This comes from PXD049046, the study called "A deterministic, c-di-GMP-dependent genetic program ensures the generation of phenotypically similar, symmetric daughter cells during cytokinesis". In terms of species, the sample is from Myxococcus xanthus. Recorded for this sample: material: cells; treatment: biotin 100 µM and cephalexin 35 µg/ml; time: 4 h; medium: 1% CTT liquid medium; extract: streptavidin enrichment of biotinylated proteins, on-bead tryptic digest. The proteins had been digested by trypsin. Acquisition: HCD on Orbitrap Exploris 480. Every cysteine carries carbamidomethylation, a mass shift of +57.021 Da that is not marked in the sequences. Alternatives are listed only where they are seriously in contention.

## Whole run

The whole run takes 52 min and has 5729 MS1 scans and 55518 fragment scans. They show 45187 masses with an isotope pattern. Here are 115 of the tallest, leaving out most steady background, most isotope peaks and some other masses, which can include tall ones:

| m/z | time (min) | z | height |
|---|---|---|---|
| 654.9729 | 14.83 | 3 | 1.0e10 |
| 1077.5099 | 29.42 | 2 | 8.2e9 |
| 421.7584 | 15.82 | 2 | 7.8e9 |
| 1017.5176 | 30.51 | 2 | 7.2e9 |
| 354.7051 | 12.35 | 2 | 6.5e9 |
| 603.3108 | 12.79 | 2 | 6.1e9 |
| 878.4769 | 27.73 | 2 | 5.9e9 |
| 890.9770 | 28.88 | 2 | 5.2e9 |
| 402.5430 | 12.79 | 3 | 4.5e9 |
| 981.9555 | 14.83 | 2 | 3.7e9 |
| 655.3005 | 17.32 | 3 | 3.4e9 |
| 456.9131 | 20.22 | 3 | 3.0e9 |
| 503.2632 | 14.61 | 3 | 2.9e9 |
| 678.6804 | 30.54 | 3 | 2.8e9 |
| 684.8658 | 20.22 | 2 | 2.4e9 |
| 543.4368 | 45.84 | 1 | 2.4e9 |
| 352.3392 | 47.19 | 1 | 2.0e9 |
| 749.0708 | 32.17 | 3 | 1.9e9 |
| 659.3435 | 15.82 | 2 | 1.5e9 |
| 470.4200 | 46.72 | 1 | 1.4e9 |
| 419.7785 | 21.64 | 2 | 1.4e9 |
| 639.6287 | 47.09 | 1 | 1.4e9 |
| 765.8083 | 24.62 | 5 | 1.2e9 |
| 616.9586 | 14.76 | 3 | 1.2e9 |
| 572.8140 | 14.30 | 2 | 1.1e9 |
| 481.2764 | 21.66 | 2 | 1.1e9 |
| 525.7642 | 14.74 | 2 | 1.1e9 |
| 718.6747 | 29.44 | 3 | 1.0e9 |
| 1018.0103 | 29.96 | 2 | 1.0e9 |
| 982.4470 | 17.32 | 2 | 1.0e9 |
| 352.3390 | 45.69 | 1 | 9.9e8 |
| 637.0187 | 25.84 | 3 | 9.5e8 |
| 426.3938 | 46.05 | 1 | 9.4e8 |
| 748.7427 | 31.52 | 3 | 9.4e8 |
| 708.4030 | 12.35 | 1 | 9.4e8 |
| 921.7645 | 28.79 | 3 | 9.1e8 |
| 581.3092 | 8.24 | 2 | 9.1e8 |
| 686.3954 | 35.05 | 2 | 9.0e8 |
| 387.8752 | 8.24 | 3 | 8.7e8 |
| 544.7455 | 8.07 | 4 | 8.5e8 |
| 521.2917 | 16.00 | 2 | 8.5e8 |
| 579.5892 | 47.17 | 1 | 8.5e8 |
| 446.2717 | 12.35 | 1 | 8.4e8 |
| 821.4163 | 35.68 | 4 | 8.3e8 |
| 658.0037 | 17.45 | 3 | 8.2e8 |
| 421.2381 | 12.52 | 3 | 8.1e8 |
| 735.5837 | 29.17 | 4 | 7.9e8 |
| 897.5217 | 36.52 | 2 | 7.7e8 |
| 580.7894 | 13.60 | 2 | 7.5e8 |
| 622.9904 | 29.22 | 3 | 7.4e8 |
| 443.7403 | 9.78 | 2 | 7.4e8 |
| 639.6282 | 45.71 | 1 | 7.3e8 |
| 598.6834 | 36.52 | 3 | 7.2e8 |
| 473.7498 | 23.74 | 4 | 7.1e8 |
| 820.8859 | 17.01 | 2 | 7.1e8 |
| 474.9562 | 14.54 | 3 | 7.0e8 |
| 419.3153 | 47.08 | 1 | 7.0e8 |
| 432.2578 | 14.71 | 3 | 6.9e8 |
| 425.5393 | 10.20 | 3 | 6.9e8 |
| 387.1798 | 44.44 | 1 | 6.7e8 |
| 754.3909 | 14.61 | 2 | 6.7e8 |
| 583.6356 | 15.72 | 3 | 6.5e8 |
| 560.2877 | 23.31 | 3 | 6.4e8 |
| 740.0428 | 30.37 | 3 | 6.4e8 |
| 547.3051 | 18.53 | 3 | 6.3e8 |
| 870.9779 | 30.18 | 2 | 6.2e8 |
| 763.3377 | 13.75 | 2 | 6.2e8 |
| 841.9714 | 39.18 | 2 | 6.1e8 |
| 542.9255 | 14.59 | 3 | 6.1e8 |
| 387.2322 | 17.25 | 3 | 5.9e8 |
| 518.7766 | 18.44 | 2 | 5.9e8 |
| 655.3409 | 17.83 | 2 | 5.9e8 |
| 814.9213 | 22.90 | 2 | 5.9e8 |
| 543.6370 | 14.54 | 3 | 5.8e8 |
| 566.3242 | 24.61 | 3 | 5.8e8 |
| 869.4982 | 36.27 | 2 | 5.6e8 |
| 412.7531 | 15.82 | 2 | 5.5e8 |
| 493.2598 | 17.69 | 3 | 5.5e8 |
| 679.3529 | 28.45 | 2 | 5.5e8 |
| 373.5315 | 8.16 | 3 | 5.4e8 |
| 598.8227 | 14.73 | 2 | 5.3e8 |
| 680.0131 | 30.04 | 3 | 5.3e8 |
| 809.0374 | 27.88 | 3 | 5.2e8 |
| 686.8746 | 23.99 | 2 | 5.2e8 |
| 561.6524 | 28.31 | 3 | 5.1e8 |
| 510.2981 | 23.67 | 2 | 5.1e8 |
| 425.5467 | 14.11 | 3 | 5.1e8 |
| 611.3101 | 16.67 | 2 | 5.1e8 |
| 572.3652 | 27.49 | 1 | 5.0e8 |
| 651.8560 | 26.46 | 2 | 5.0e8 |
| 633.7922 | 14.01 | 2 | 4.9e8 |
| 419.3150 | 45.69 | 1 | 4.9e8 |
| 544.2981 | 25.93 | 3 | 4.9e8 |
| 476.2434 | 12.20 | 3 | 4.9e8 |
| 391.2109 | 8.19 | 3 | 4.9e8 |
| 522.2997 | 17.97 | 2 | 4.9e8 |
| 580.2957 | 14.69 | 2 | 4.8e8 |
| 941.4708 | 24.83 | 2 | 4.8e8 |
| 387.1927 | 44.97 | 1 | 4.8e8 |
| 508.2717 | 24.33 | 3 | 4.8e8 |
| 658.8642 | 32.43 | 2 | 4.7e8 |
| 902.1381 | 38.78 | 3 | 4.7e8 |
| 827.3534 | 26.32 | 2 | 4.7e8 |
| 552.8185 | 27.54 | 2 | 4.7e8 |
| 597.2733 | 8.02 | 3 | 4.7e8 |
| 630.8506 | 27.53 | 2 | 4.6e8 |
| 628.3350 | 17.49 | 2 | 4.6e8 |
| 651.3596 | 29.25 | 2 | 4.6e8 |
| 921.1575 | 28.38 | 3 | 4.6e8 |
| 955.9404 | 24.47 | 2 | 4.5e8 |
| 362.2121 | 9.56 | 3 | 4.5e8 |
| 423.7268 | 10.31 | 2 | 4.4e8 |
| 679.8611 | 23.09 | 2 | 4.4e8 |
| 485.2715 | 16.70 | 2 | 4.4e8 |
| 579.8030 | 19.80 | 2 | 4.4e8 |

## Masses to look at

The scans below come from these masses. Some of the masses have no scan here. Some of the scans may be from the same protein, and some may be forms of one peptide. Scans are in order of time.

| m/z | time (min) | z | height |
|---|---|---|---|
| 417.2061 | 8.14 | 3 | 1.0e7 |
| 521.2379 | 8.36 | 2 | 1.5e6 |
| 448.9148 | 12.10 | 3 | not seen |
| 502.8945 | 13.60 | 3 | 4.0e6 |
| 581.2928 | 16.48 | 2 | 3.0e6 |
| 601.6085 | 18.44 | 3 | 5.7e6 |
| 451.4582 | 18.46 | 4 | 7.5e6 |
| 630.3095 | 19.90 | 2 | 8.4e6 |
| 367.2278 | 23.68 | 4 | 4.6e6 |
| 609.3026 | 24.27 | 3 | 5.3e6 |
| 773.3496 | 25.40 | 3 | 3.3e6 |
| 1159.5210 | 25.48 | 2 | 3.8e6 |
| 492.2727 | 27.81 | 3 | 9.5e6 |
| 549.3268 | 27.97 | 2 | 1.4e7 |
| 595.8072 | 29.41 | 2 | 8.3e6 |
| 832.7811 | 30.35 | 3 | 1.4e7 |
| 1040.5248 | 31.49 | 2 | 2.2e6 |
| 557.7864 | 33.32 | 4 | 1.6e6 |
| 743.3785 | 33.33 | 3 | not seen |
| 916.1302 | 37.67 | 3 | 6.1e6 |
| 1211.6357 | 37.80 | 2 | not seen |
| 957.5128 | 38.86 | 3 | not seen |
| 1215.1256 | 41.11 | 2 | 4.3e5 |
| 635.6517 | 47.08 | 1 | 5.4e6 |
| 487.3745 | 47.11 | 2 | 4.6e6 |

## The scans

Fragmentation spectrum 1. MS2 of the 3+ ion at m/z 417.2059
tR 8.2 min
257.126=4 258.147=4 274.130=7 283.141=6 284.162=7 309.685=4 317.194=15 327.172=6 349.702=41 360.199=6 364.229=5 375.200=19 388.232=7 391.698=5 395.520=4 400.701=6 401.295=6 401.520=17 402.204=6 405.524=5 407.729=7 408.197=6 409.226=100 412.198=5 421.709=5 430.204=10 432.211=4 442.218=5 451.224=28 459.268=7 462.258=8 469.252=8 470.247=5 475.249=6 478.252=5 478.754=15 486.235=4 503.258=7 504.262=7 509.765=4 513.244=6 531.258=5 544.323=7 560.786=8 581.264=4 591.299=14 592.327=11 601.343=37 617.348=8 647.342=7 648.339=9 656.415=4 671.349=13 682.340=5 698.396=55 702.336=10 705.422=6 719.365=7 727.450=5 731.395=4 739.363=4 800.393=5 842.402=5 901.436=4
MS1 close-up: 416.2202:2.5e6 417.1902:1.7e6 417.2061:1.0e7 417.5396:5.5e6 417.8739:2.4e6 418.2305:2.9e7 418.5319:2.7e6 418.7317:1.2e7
Candidate sequences:
1. SRGETQEDSLK: highly likely, 90%
From: GNAT family N-acetyltransferase (HNV28_35680, Q8VQY0)
Ions assigned:
257.126 → b5-18^2+
412.198 → b4-18
430.204 → b4
462.258 → y4
503.258 → a5
513.244 → b5-18
531.258 → b5
591.299 → y5
702.336 → y6-17
719.365 → y6

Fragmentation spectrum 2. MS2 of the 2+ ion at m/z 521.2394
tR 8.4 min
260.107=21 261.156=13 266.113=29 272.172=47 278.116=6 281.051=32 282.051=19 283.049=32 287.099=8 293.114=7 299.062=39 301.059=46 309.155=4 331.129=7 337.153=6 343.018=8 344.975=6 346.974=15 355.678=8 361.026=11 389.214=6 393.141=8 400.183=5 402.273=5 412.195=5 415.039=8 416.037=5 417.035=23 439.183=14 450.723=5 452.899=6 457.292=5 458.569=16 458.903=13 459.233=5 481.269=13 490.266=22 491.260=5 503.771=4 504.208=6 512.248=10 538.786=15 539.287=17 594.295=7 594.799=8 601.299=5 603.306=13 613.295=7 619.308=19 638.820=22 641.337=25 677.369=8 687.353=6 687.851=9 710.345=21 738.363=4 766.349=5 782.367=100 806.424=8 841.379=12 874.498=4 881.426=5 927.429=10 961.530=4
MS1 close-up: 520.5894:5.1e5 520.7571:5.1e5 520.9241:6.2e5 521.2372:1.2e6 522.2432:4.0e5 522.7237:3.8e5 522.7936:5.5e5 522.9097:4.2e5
Candidate sequences:
1. CVYETQGGK: almost certain, 99%
From: Uncharacterized protein (MXAN_7134, Q1CWH6)
Ions assigned:
260.107 → b2
261.156 → y3
389.214 → y4
490.266 → y5
601.299 → y6-18
619.308 → y6
782.367 → y7
881.426 → y8

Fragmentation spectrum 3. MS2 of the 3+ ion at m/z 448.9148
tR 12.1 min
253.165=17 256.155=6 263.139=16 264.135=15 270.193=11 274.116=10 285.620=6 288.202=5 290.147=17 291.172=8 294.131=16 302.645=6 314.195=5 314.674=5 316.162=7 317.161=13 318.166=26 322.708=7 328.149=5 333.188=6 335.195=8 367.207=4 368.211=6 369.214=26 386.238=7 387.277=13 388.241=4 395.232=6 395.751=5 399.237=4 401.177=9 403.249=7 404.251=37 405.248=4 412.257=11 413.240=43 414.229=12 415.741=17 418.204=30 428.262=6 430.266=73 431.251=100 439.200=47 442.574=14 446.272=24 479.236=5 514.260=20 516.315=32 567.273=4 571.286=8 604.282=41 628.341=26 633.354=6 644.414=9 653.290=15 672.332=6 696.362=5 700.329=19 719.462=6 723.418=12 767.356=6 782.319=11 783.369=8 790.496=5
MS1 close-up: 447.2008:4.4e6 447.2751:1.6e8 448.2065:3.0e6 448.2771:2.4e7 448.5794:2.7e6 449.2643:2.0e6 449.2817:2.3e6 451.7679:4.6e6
Candidate sequences: no confident match
Seems to contain ions of: RIEDGEKEVLR (3+, m/z 448.58): b2 270.193, y2 288.202, b3 399.237, b4 514.260, y4 516.315, b5 571.286, b6 700.329

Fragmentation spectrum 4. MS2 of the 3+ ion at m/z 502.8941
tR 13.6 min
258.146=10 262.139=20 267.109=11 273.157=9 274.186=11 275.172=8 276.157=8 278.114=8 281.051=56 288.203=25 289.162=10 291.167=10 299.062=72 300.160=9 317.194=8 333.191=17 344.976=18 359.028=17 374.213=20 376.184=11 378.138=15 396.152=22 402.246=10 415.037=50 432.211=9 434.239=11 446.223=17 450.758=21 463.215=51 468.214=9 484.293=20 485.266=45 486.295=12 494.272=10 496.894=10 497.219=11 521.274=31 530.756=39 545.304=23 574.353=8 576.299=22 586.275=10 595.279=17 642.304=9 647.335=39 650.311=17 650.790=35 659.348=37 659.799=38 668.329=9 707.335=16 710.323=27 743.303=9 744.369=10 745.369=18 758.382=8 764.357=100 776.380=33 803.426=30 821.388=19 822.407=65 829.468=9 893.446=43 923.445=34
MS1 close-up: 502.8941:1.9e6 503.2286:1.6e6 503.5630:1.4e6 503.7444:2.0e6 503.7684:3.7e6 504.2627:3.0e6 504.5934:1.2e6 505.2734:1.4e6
Candidate sequences:
1. STEEHFEALSNDK: almost certain, 99%
From: Uncharacterized protein (MXAN_7134, Q1CWH6)
Ions assigned:
262.139 → y2
376.184 → y3
378.138 → int EEH-18
396.152 → int EEH
463.215 → y4
496.894 → precursor-18^3+
497.219 → precursor-17^3+
530.756 → y9^2+
576.299 → y5
586.275 → y10-18^2+
595.279 → y10^2+
647.335 → y6
650.790 → y11-18^2+
659.799 → y11^2+
710.323 → y12^2+
776.380 → y7
923.445 → y8
Probable co-eluting peptide: ELGGESTWK (2+, m/z 503.75): y2 333.191, y3 434.239, y4 521.274, y5 650.311, y6 707.335, y7 764.357

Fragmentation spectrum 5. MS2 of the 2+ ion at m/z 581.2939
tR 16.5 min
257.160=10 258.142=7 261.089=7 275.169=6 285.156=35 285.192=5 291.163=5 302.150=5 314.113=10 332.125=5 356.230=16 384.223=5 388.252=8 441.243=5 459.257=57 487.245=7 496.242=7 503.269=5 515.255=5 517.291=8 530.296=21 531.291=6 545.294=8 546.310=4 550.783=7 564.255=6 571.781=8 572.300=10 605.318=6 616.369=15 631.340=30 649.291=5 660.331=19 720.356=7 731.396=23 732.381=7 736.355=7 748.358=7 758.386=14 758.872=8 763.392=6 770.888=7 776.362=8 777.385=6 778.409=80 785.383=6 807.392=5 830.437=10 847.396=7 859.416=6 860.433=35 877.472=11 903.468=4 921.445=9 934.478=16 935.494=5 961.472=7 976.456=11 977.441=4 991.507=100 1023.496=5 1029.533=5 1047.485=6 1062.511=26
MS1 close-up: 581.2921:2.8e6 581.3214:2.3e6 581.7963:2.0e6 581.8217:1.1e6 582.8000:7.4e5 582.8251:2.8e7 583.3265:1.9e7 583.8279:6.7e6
Candidate sequences:
1. VAMEDVELQK: almost certain, 99%
From: ATP-dependent Clp protease ATP-binding subunit ClpX (clpX, Q9X5N1)
Ions assigned:
257.160 → y2-18
258.142 → y2-17
275.169 → y2
302.150 → b3
388.252 → y3
487.245 → y8-18^2+
496.242 → y8^2+
517.291 → y4
572.300 → precursor-18^2+
616.369 → y5
731.396 → y6
860.433 → y7
1062.511 → y9
Probable co-eluting peptide: AVGGVFTAPAGSK (2+, m/z 581.32): b4 285.156, y3 291.163, b5 384.223, y5 459.257, b6 531.291, y7 631.340, y8 778.409, y9 877.472

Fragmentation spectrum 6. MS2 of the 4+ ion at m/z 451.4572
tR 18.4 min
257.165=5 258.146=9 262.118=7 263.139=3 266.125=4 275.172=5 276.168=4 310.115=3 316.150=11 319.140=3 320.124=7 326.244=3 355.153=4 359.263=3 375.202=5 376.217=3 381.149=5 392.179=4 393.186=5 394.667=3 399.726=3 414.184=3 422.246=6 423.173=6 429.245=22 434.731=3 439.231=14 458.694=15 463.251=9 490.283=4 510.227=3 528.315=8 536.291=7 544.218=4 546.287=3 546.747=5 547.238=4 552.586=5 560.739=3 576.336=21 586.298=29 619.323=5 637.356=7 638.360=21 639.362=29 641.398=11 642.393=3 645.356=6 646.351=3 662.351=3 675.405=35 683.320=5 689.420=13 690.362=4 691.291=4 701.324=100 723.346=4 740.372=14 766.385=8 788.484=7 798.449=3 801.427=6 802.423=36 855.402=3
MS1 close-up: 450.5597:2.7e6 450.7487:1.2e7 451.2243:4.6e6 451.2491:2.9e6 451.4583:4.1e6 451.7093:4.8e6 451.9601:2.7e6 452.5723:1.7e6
Candidate sequences:
1. FAGHDYKEN[Deamidated]GFNFQK: highly likely, 85%
From: Uncharacterized protein (MXAN_7134, Q1CWH6)
Ions assigned:
258.146 → y2-17
275.172 → y2
355.153 → b9^3+
422.246 → y3
510.227 → b13^3+
536.291 → y4
552.586 → y14^3+
560.739 → b10^2+
691.291 → b6
723.346 → y6-17
740.372 → y6
855.402 → y7

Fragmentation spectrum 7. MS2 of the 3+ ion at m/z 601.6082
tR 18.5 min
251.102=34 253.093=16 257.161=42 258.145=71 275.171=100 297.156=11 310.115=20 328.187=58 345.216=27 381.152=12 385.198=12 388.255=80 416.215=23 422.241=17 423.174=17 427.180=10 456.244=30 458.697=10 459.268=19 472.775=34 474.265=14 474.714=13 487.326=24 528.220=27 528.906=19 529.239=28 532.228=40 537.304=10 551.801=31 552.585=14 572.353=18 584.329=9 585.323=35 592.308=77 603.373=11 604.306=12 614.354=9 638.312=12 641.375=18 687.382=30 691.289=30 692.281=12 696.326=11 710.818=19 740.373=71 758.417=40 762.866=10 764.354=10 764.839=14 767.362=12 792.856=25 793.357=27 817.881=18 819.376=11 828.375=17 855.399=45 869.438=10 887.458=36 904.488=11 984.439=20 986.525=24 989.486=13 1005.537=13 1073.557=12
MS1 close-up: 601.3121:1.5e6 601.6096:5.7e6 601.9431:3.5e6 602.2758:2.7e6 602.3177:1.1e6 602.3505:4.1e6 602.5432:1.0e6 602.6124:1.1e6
Same neutral mass as scan 6, at another charge and at about the same time. Recurring here: that scan's b6, y2, y3, y6, y7 and y14^3+.
Candidate sequences:
1. FAGHDYKEN[Deamidated]GFNFQK: almost certain, 99%
From: Uncharacterized protein (MXAN_7134, Q1CWH6)
Ions assigned:
257.161 → y2-18
258.145 → y2-17
275.171 → y2
310.115 → int GHD
381.152 → int AGHD
422.241 → y3
474.714 → b8^2+
528.220 → b5
528.906 → y13^3+
529.239 → y13^3+ iso1
532.228 → b9^2+
552.585 → y14^3+
638.312 → y10^2+
691.289 → b6
740.373 → y6
764.354 → y12^2+
764.839 → b13^2+
792.856 → y13^2+
793.357 → y13^2+ iso1
819.376 → b7
828.375 → y14^2+
855.399 → y7
984.439 → y8

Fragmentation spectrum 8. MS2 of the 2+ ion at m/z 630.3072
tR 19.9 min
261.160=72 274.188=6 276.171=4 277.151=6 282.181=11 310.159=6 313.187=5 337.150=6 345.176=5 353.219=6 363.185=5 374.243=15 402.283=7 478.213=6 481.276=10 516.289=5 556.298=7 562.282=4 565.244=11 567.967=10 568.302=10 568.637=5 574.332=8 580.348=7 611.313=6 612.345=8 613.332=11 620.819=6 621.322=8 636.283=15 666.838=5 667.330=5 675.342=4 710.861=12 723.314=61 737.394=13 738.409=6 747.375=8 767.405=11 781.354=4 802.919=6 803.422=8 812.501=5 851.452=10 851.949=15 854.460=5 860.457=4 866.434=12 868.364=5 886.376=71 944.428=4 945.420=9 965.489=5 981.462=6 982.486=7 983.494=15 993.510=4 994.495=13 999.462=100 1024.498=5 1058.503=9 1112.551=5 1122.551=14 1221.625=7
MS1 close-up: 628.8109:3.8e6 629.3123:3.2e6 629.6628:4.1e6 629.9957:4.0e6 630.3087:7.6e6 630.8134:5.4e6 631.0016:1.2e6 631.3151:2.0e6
Candidate sequences:
1. FILYSASDESK: highly likely, 90%
From: Response regulator (Q4VPT2)
Ions assigned:
261.160 → b2
345.176 → y3-18
363.185 → y3
374.243 → b3
478.213 → y4
565.244 → y5
636.283 → y6
723.314 → y7
868.364 → y8-18
886.376 → y8
999.462 → y9
1112.551 → y10

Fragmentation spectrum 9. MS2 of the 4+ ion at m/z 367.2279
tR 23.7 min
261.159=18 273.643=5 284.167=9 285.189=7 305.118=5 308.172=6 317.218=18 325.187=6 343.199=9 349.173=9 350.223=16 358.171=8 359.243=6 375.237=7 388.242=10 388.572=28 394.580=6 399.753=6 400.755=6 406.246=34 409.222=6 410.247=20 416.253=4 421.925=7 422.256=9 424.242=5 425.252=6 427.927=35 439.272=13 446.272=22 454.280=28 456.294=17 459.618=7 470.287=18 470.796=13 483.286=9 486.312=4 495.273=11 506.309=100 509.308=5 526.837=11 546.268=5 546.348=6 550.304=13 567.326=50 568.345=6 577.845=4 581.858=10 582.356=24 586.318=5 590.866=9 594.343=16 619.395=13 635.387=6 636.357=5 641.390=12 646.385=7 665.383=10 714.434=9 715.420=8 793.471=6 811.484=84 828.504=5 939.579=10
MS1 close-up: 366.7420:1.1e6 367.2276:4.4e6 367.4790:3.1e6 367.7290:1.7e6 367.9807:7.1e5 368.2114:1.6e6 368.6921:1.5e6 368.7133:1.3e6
Candidate sequences:
1. ALTQLKPFIHVAK: almost certain, 99%
From: GNAT family N-acetyltransferase (HNV28_35680, Q8VQY0)
Ions assigned:
308.172 → int HVA
317.218 → y3
325.187 → int LTQ-18
343.199 → int LTQ
406.246 → y7^2+
427.927 → y11^3+
454.280 → y4
470.287 → y8^2+
486.312 → int LKPF
495.273 → int PFIH
509.308 → b5-18
526.837 → y9^2+
582.356 → y10-17^2+
590.866 → y10^2+
594.343 → int PFIHV
641.390 → y11^2+
665.383 → int PFIHVA
714.434 → y6
811.484 → y7
939.579 → y8

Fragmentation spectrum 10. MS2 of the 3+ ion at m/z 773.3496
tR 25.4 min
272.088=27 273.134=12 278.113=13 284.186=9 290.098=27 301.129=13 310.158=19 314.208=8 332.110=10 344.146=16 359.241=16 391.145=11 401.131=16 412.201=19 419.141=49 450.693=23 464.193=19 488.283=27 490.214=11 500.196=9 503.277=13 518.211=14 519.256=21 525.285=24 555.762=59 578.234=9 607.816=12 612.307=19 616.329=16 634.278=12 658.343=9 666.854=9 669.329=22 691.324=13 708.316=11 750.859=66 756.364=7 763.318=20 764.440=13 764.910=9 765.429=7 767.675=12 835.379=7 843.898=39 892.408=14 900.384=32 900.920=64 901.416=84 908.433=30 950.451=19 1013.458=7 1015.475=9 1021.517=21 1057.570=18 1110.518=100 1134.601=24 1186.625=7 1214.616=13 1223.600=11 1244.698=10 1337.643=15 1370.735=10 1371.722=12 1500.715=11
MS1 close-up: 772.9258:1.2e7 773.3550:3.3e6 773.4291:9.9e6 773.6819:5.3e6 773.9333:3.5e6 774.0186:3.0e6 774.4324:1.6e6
Candidate sequences:
1. SSDEVNWYNLPIHEDGSEAR: almost certain, 99%
From: Uncharacterized protein (MXAN_7134, Q1CWH6)
Ions assigned:
272.088 → b3-18
273.134 → int NW-28
278.113 → int YN
290.098 → b3
301.129 → int NW
332.110 → int SDE
344.146 → int DEV
391.145 → a4
401.131 → b4-18
419.141 → b4
450.693 → y8^2+
464.193 → int NWY
490.214 → a5
500.196 → b5-18
518.211 → b5
519.256 → y5
555.762 → y10^2+
578.234 → int NWYN
612.307 → y11^2+
634.278 → y6
669.329 → y12^2+
750.859 → y13^2+
763.318 → y7
767.675 → precursor-17^3+
835.379 → y14-17^2+
843.898 → y14^2+
892.408 → y15-17^2+
900.384 → y8
900.920 → y15^2+
901.416 → y15^2+ iso1
950.451 → y16^2+
1013.458 → y9
1110.518 → y10
1223.600 → y11
1337.643 → y12
1500.715 → y13
Probable co-eluting peptide: VITPEFVRDEIAR (2+, m/z 772.93): b3 314.208, y3 359.241, y4 488.283, b9 1057.570, b12 1370.735

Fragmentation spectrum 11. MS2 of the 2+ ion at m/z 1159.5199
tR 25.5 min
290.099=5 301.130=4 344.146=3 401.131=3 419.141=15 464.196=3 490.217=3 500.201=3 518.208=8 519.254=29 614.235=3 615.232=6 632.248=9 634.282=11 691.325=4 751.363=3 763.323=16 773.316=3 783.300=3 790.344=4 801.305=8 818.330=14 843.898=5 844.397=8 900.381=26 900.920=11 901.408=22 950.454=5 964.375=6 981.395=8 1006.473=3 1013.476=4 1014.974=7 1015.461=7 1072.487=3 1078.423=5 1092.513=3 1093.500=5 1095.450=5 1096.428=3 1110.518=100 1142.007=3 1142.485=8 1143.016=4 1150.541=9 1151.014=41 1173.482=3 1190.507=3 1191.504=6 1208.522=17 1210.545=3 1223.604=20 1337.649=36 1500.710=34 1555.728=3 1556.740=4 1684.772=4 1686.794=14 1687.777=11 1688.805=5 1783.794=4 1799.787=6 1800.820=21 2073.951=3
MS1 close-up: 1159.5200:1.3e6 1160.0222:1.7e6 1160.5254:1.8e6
The same neutral mass as scan 10, in a different charge state and at about the same time. The peaks in common include scan 10's y8, y10, y11, y12, y13, y14^2+, y15^2+ and y16^2+.
Candidate sequences:
1. SSDEVNWYNLPIHEDGSEAR: almost certain, 99%
From: Uncharacterized protein (MXAN_7134, Q1CWH6)
Ions assigned:
290.099 → b3
301.130 → int NW
344.146 → int DEV
401.131 → b4-18
419.141 → b4
464.196 → int NWY
490.217 → a5
500.201 → b5-18
518.208 → b5
519.254 → y5
615.232 → b6-17
632.248 → b6
634.282 → y6
763.323 → y7
801.305 → b7-17
818.330 → b7
843.898 → y14^2+
844.397 → y14^2+ iso1
900.381 → y8
900.920 → y15^2+
950.454 → y16^2+
964.375 → b8-17
981.395 → b8
1014.974 → y17^2+
1072.487 → y18^2+
1078.423 → b9-17
1092.513 → y10-18
1093.500 → y10-17
1110.518 → y10
1151.014 → precursor-17^2+
1190.507 → b10-18
1191.504 → b10-17
1208.522 → b10
1223.604 → y11
1337.649 → y12
1500.710 → y13
1555.728 → b13
1556.740 → b13 iso1
1684.772 → b14
1686.794 → y14
1783.794 → y15-17
1799.787 → b15
1800.820 → y15

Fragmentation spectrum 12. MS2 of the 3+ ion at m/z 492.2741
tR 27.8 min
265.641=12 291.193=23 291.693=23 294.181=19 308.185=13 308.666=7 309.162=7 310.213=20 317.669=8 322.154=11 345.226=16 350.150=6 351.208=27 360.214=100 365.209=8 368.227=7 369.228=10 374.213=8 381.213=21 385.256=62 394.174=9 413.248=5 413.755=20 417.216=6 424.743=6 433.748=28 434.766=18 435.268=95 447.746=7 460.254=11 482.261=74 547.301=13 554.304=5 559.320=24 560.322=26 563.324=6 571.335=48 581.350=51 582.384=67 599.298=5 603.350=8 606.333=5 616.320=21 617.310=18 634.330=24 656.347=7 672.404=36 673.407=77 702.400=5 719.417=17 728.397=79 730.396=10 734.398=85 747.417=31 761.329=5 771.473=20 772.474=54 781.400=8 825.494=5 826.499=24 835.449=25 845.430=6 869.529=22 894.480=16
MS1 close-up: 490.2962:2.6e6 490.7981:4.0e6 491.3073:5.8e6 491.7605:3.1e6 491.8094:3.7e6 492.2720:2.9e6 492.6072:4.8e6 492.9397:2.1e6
Candidate sequences:
1. KRFDSIFVTSFK: almost certain, 99%
From: Uncharacterized protein (MXAN_7134, Q1CWH6)
Ions assigned:
265.641 → b4-17^2+
294.181 → y2
308.666 → b5-18^2+
317.669 → b5^2+
365.209 → b6-18^2+
374.213 → b6^2+
381.213 → y3
447.746 → b7^2+
482.261 → y4
547.301 → b4
563.324 → y5-18
606.333 → a5
616.320 → b5-18
617.310 → b5-17
634.330 → b5
656.347 → b11-17^2+
719.417 → a6
728.397 → y6
747.417 → b6
894.480 → b7
Probable co-eluting peptide: LPVLVDLGR (2+, m/z 491.31): b3 310.213, y3 345.226, y4 460.254, y5 559.320, y6 672.404, y7 771.473

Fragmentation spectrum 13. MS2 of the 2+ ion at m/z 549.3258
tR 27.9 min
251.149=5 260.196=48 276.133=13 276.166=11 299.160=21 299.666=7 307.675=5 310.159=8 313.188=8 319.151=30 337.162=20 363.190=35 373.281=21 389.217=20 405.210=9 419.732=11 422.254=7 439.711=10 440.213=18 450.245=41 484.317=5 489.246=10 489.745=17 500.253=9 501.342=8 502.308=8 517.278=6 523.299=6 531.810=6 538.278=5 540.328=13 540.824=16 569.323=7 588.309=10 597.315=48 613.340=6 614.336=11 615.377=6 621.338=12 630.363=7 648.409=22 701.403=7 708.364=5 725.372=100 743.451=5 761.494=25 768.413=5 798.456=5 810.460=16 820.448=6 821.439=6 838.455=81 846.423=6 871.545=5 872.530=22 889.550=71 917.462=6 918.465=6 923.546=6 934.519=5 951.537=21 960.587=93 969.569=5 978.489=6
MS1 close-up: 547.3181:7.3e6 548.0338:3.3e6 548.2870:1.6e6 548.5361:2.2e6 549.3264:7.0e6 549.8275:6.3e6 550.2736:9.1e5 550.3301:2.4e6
Candidate sequences:
1. HAQLFQLLK: almost certain, 99%
From: Uncharacterized protein (MXAN_7134, Q1CWH6)
Ions assigned:
260.196 → y2
276.133 → int FQ
299.160 → b5^2+
313.188 → int AQL
319.151 → b3-18
337.162 → b3
363.190 → b6^2+
373.281 → y3
389.217 → int QLF
419.732 → b7^2+
422.254 → a4
450.245 → b4
484.317 → y4-17
501.342 → y4
517.278 → int QLFQ
569.323 → a5
597.315 → b5
648.409 → y5
725.372 → b6
761.494 → y6
810.460 → a7
820.448 → b7-18
838.455 → b7
872.530 → y7-17
889.550 → y7
923.546 → a8
934.519 → b8-17
951.537 → b8
960.587 → y8

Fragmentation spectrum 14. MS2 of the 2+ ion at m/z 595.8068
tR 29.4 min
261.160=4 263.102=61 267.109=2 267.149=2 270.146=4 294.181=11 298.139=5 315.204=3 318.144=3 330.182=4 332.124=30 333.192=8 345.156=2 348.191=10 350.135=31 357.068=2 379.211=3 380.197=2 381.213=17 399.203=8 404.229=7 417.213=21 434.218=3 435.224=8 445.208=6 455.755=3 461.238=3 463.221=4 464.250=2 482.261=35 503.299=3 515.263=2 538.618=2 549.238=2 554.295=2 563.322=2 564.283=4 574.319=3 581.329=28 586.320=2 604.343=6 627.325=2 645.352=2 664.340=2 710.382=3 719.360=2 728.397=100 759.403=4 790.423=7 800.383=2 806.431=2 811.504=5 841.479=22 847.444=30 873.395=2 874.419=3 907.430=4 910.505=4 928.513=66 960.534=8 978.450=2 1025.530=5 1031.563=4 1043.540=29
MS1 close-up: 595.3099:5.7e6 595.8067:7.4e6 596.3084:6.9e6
Compared with scan 12, the neutral mass is about 284.20 Da lighter. Recurring here: that scan's y2, y3, y4 and y6. Shifted by that mass: scan 12's b4 to 263.102 (b2 here), b5 to 350.135 (b3 here), b6 to 463.221 (b4 here).
Candidate sequences:
1. FDSIFVTSFK: almost certain, 99%
From: Uncharacterized protein (MXAN_7134, Q1CWH6)
Ions assigned:
261.160 → int IF
263.102 → b2
294.181 → y2
330.182 → int SIF-18
332.124 → b3-18
348.191 → int SIF
350.135 → b3
381.213 → y3
435.224 → a4
445.208 → b4-18
455.755 → y8-18^2+
463.221 → b4
464.250 → y4-18
482.261 → y4
563.322 → y5-18
581.329 → y5
710.382 → y6-18
728.397 → y6
841.479 → y7
910.505 → y8-18
928.513 → y8
1025.530 → y9-18
1043.540 → y9

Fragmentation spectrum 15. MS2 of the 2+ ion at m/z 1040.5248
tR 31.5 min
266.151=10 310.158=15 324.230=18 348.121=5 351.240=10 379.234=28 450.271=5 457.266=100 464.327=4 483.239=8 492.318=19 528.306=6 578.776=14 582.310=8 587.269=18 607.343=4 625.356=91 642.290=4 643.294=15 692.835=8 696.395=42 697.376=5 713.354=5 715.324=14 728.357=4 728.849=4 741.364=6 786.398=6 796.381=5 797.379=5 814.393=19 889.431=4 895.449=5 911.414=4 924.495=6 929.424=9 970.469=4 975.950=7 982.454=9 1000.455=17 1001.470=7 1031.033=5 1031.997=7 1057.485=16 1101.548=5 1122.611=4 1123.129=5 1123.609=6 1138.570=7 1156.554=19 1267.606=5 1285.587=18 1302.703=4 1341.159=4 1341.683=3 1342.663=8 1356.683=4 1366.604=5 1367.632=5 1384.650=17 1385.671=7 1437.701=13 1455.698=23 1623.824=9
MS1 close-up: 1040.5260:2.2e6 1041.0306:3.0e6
Candidate sequences:
1. TMK[Biotin]QVDAGVEVAPAPILD: highly likely, 90%
From: GNAT family N-acetyltransferase (HNV28_35680, Q8VQY0)
Ions assigned:
266.151 → int PAP
324.230 → int PIL
379.234 → int PAPI
457.266 → y4
483.239 → int K[Biotin]Q
492.318 → int PAPIL
528.306 → y5
578.776 → b9^2+
582.310 → int K[Biotin]QV
587.269 → b3
607.343 → y6-18
625.356 → y6
643.294 → b10^2+
692.835 → b11^2+
696.395 → y7
715.324 → b4
728.357 → b12^2+
786.398 → a5
796.381 → b5-18
797.379 → b5-17
814.393 → b5
911.414 → b6-18
924.495 → y9
929.424 → b6
982.454 → b7-18
1000.455 → b7
1031.997 → precursor-17^2+
1057.485 → b8
1156.554 → b9
1267.606 → b10-18
1285.587 → b10
1367.632 → b11-17
1384.650 → b11
1437.701 → b12-18
1455.698 → b12

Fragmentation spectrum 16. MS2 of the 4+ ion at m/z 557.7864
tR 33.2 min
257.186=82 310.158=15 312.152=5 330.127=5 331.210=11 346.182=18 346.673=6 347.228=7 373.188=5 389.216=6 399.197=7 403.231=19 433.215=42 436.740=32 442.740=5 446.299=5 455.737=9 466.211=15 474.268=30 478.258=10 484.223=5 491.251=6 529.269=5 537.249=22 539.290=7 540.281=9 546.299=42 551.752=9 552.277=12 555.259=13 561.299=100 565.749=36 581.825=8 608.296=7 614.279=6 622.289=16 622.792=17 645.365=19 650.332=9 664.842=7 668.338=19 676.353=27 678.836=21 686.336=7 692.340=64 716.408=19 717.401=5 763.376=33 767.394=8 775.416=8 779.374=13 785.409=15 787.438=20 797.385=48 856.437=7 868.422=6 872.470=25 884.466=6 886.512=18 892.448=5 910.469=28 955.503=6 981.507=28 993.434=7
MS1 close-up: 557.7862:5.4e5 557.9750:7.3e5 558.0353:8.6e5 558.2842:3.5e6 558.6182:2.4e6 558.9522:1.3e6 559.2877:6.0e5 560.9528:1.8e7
Candidate sequences:
1. WPWSNNAHHIIPVDDVLSK: highly likely, 90%
From: Uncharacterized protein (MXAN_7134, Q1CWH6)
Ions assigned:
347.228 → y3
436.740 → y8^2+
446.299 → y4
565.749 → b9^2+
622.289 → b10^2+
622.792 → b10^2+ iso1
676.353 → y6
678.836 → b11^2+
775.416 → y7
872.470 → y8
993.434 → b8

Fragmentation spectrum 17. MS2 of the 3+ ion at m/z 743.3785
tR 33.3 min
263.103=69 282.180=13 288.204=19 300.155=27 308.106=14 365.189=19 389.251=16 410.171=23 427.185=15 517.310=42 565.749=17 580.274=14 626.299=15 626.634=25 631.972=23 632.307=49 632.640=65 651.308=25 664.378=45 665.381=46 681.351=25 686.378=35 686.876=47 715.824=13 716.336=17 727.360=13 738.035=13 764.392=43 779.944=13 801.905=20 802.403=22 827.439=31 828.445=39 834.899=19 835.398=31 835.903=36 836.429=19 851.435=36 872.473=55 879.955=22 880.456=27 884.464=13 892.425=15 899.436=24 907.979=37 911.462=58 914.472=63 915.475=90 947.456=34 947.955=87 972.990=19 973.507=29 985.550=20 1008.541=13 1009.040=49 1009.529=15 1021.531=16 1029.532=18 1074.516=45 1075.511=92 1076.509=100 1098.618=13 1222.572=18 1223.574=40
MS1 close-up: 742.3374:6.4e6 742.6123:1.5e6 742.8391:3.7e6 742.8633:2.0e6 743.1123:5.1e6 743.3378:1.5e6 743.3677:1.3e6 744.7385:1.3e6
Candidate sequences:
1. WPWSNNAHHIIPVDDVLSK: highly likely, 90%
From: Uncharacterized protein (MXAN_7134, Q1CWH6)
Ions assigned:
565.749 → b9^2+
681.351 → y18^3+
686.876 → y12^2+
727.360 → b12^2+
827.439 → y15-18^2+
836.429 → y15^2+
872.473 → y8
879.955 → y16^2+
880.456 → y16^2+ iso1
972.990 → y17^2+
985.550 → y9
1021.531 → y18^2+
1098.618 → y10
Probable co-eluting peptide: DFFCSYFGATLR (2+, m/z 742.34): b2 263.103, y3 389.251, b3 410.171, y6 664.378, y8 914.472

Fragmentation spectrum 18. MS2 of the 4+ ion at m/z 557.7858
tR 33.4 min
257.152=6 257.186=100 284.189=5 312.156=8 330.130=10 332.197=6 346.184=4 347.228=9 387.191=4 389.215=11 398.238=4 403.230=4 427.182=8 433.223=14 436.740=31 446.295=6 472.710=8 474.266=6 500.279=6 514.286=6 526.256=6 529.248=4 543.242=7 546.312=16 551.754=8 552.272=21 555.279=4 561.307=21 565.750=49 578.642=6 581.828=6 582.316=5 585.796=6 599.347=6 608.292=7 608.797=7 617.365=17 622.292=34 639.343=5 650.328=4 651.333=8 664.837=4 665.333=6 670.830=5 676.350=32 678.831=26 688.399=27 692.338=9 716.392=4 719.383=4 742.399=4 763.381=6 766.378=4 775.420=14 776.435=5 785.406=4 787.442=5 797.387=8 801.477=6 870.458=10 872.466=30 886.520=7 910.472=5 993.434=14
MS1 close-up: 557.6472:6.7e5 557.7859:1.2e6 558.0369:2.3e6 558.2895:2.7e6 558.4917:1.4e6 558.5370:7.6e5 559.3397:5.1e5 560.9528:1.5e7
The same precursor as scan 16 and at about the same time. Recurring here: scan 16's b10^2+, b11^2+, y3, y4, y6, y7, y8 and y8^2+.
Candidate sequences:
1. WPWSNNAHHIIPVDDVLSK: highly likely, 90%
From: Uncharacterized protein (MXAN_7134, Q1CWH6)
Ions assigned:
312.156 → int PVD
330.130 → int VDD
347.228 → y3
427.182 → int PVDD
436.740 → y8^2+
446.295 → y4
565.750 → b9^2+
622.292 → b10^2+
676.350 → y6
678.831 → b11^2+
775.420 → y7
872.466 → y8
993.434 → b8

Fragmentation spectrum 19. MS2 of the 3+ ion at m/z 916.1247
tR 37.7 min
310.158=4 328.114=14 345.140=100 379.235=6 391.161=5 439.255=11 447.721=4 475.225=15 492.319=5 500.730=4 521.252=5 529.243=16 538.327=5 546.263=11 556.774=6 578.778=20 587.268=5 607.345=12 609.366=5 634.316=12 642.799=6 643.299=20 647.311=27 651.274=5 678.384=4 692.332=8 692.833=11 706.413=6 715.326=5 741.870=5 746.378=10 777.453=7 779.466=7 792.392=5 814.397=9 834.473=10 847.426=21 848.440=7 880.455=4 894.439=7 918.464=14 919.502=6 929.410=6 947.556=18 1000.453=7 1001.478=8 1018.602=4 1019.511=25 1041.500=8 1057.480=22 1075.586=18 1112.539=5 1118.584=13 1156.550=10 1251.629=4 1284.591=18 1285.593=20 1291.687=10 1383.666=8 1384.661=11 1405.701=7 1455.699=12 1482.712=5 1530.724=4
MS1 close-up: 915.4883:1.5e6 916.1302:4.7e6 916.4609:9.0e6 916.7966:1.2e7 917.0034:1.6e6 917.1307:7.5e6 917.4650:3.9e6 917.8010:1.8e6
Candidate sequences:
1. TMK[Biotin]QVDAGVEVAPAPILDVAGLPND: about even, 40%
From: GNAT family N-acetyltransferase (HNV28_35680, Q8VQY0), if the peptide is right
Ions assigned:
328.114 → y3-17
345.140 → y3
379.235 → int PAPI
439.255 → int PILD
492.319 → int PAPIL
500.730 → b7^2+
529.243 → b8^2+
538.327 → int PILDV
578.778 → b9^2+
587.268 → b3
607.345 → int PAPILD
643.299 → b10^2+
692.833 → b11^2+
715.326 → b4
814.397 → b5
1000.453 → b7
1057.480 → b8
1156.550 → b9
1285.593 → b10
1291.687 → y13
1384.661 → b11
1455.699 → b12

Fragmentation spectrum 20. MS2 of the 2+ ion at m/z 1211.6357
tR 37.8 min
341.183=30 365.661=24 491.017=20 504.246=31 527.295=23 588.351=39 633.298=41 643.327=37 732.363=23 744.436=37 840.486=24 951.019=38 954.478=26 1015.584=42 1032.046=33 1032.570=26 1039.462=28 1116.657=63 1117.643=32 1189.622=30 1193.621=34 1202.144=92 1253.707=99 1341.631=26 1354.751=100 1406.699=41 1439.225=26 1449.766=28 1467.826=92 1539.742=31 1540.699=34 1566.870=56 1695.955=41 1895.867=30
Candidate sequences:
1. SLSAYGFEVLTHTSALGVSNLVR with an M+1 precursor: highly likely, 90%
From: Response regulator (Q4VPT2)
Ions assigned:
341.183 → b4-18
504.246 → b5-18
588.351 → y5
744.436 → y7
840.486 → y8-17
1015.584 → y10
1032.046 → y19^2+
1116.657 → y11
1202.144 → precursor-18^2+
1253.707 → y12
1354.751 → y13
1406.699 → b13
1467.826 → y14
1566.870 → y15
1695.955 → y16

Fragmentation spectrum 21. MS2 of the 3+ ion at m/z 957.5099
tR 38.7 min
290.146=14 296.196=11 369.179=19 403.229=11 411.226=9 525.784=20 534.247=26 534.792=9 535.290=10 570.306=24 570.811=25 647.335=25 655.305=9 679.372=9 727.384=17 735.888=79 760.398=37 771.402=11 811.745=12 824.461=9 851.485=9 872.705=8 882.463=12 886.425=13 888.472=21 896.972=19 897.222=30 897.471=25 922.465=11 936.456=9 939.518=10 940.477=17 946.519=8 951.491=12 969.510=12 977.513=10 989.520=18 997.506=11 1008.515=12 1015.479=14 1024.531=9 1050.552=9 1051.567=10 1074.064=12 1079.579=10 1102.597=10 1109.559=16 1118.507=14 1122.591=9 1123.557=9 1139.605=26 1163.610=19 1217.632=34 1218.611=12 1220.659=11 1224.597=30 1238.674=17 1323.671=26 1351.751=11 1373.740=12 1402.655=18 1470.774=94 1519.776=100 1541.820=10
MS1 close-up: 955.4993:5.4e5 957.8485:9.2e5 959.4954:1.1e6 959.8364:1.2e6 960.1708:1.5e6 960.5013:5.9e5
Candidate sequences: unassigned

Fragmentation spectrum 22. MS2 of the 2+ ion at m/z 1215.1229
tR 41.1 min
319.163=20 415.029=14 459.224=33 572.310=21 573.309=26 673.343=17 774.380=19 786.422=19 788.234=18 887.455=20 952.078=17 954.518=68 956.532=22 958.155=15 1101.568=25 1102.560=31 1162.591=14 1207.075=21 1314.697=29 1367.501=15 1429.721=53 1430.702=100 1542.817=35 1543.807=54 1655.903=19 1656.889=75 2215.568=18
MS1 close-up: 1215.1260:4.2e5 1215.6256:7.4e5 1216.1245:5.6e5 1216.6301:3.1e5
Candidate sequences:
1. SVEPDFVLIDVNFPALK[Biotin]GDK: about even, 40%
From: Response regulator (Q4VPT2), if the peptide is right
Ions assigned:
319.163 → y3
459.224 → int PDFV
572.310 → int PDFVL
673.343 → y4
774.380 → b7
786.422 → y5
887.455 → b8
954.518 → y7
1101.568 → y8
1162.591 → y19-18^2+
1314.697 → y10
1429.721 → y11
1542.817 → y12
1655.903 → y13

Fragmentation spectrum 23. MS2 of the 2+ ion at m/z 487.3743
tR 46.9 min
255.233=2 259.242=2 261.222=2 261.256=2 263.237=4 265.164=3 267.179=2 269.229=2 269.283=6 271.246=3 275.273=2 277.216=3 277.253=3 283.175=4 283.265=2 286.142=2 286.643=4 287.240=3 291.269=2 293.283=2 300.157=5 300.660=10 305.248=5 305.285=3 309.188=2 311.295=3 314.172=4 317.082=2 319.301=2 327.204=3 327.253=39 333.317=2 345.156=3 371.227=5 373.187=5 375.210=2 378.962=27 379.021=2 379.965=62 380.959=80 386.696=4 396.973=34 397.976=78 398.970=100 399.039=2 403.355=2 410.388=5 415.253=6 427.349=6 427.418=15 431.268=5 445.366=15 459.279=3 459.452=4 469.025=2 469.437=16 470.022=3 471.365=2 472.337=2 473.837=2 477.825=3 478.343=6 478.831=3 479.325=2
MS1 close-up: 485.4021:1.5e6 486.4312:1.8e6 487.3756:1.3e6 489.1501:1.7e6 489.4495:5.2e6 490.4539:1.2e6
Candidate sequences: unidentified

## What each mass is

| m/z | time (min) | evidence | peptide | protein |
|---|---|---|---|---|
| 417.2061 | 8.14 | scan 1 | SRGETQEDSLK | GNAT family N-acetyltransferase (Q8VQY0) |
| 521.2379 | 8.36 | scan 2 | CVYETQGGK | Uncharacterized protein (Q1CWH6) |
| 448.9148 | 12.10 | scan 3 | unknown | - |
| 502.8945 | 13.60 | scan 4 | STEEHFEALSNDK | Uncharacterized protein (Q1CWH6) |
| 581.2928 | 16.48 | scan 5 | VAMEDVELQK | clpX |
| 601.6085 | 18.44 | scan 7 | FAGHDYKEN[Deamidated]GFNFQK | Uncharacterized protein (Q1CWH6) |
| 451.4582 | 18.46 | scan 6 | FAGHDYKEN[Deamidated]GFNFQK | Uncharacterized protein (Q1CWH6) |
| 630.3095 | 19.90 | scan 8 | FILYSASDESK | Response regulator (Q4VPT2) |
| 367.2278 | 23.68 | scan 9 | ALTQLKPFIHVAK | GNAT family N-acetyltransferase (Q8VQY0) |
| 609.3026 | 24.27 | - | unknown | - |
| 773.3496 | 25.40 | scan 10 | SSDEVNWYNLPIHEDGSEAR | Uncharacterized protein (Q1CWH6) |
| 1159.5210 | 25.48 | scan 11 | SSDEVNWYNLPIHEDGSEAR | Uncharacterized protein (Q1CWH6) |
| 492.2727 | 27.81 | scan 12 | KRFDSIFVTSFK | Uncharacterized protein (Q1CWH6) |
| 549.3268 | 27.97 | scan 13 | HAQLFQLLK | Uncharacterized protein (Q1CWH6) |
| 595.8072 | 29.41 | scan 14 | FDSIFVTSFK | Uncharacterized protein (Q1CWH6) |
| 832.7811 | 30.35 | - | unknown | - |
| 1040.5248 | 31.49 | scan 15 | TMK[Biotin]QVDAGVEVAPAPILD | GNAT family N-acetyltransferase (Q8VQY0) |
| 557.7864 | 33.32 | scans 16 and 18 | WPWSNNAHHIIPVDDVLSK | Uncharacterized protein (Q1CWH6) |
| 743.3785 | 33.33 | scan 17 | WPWSNNAHHIIPVDDVLSK | Uncharacterized protein (Q1CWH6) |
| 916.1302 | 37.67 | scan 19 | TMK[Biotin]QVDAGVEVAPAPILDVAGLPND (only a guess) | GNAT family N-acetyltransferase (Q8VQY0), if the peptide is right |
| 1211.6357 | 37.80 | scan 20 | SLSAYGFEVLTHTSALGVSNLVR with an M+1 precursor | Response regulator (Q4VPT2) |
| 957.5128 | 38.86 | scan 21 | unknown | - |
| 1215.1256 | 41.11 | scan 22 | SVEPDFVLIDVNFPALK[Biotin]GDK (only a guess) | Response regulator (Q4VPT2), if the peptide is right |
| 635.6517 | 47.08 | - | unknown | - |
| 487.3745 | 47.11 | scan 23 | unknown | - |

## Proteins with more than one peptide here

- Scans 1, 9 and 15: 3 peptides of GNAT family N-acetyltransferase (HNV28_35680, Q8VQY0). These scans cover residues 2-19 and 56-79 of its 178 residues. Scan 19 may belong here too.
- Scans 2, 4, 6, 7, 10, 11, 12, 13, 14, 16, 17 and 18: 8 peptides of Uncharacterized protein (MXAN_7134, Q1CWH6). These scans cover residues 2-14, 28-36, 41-87, 118-136 and 168-176 of its 258 residues.
- Scans 8 and 20: 2 peptides of Response regulator (Q4VPT2). These scans cover residues 24-46 and 81-91 of its 136 residues. Scan 22 may belong here too.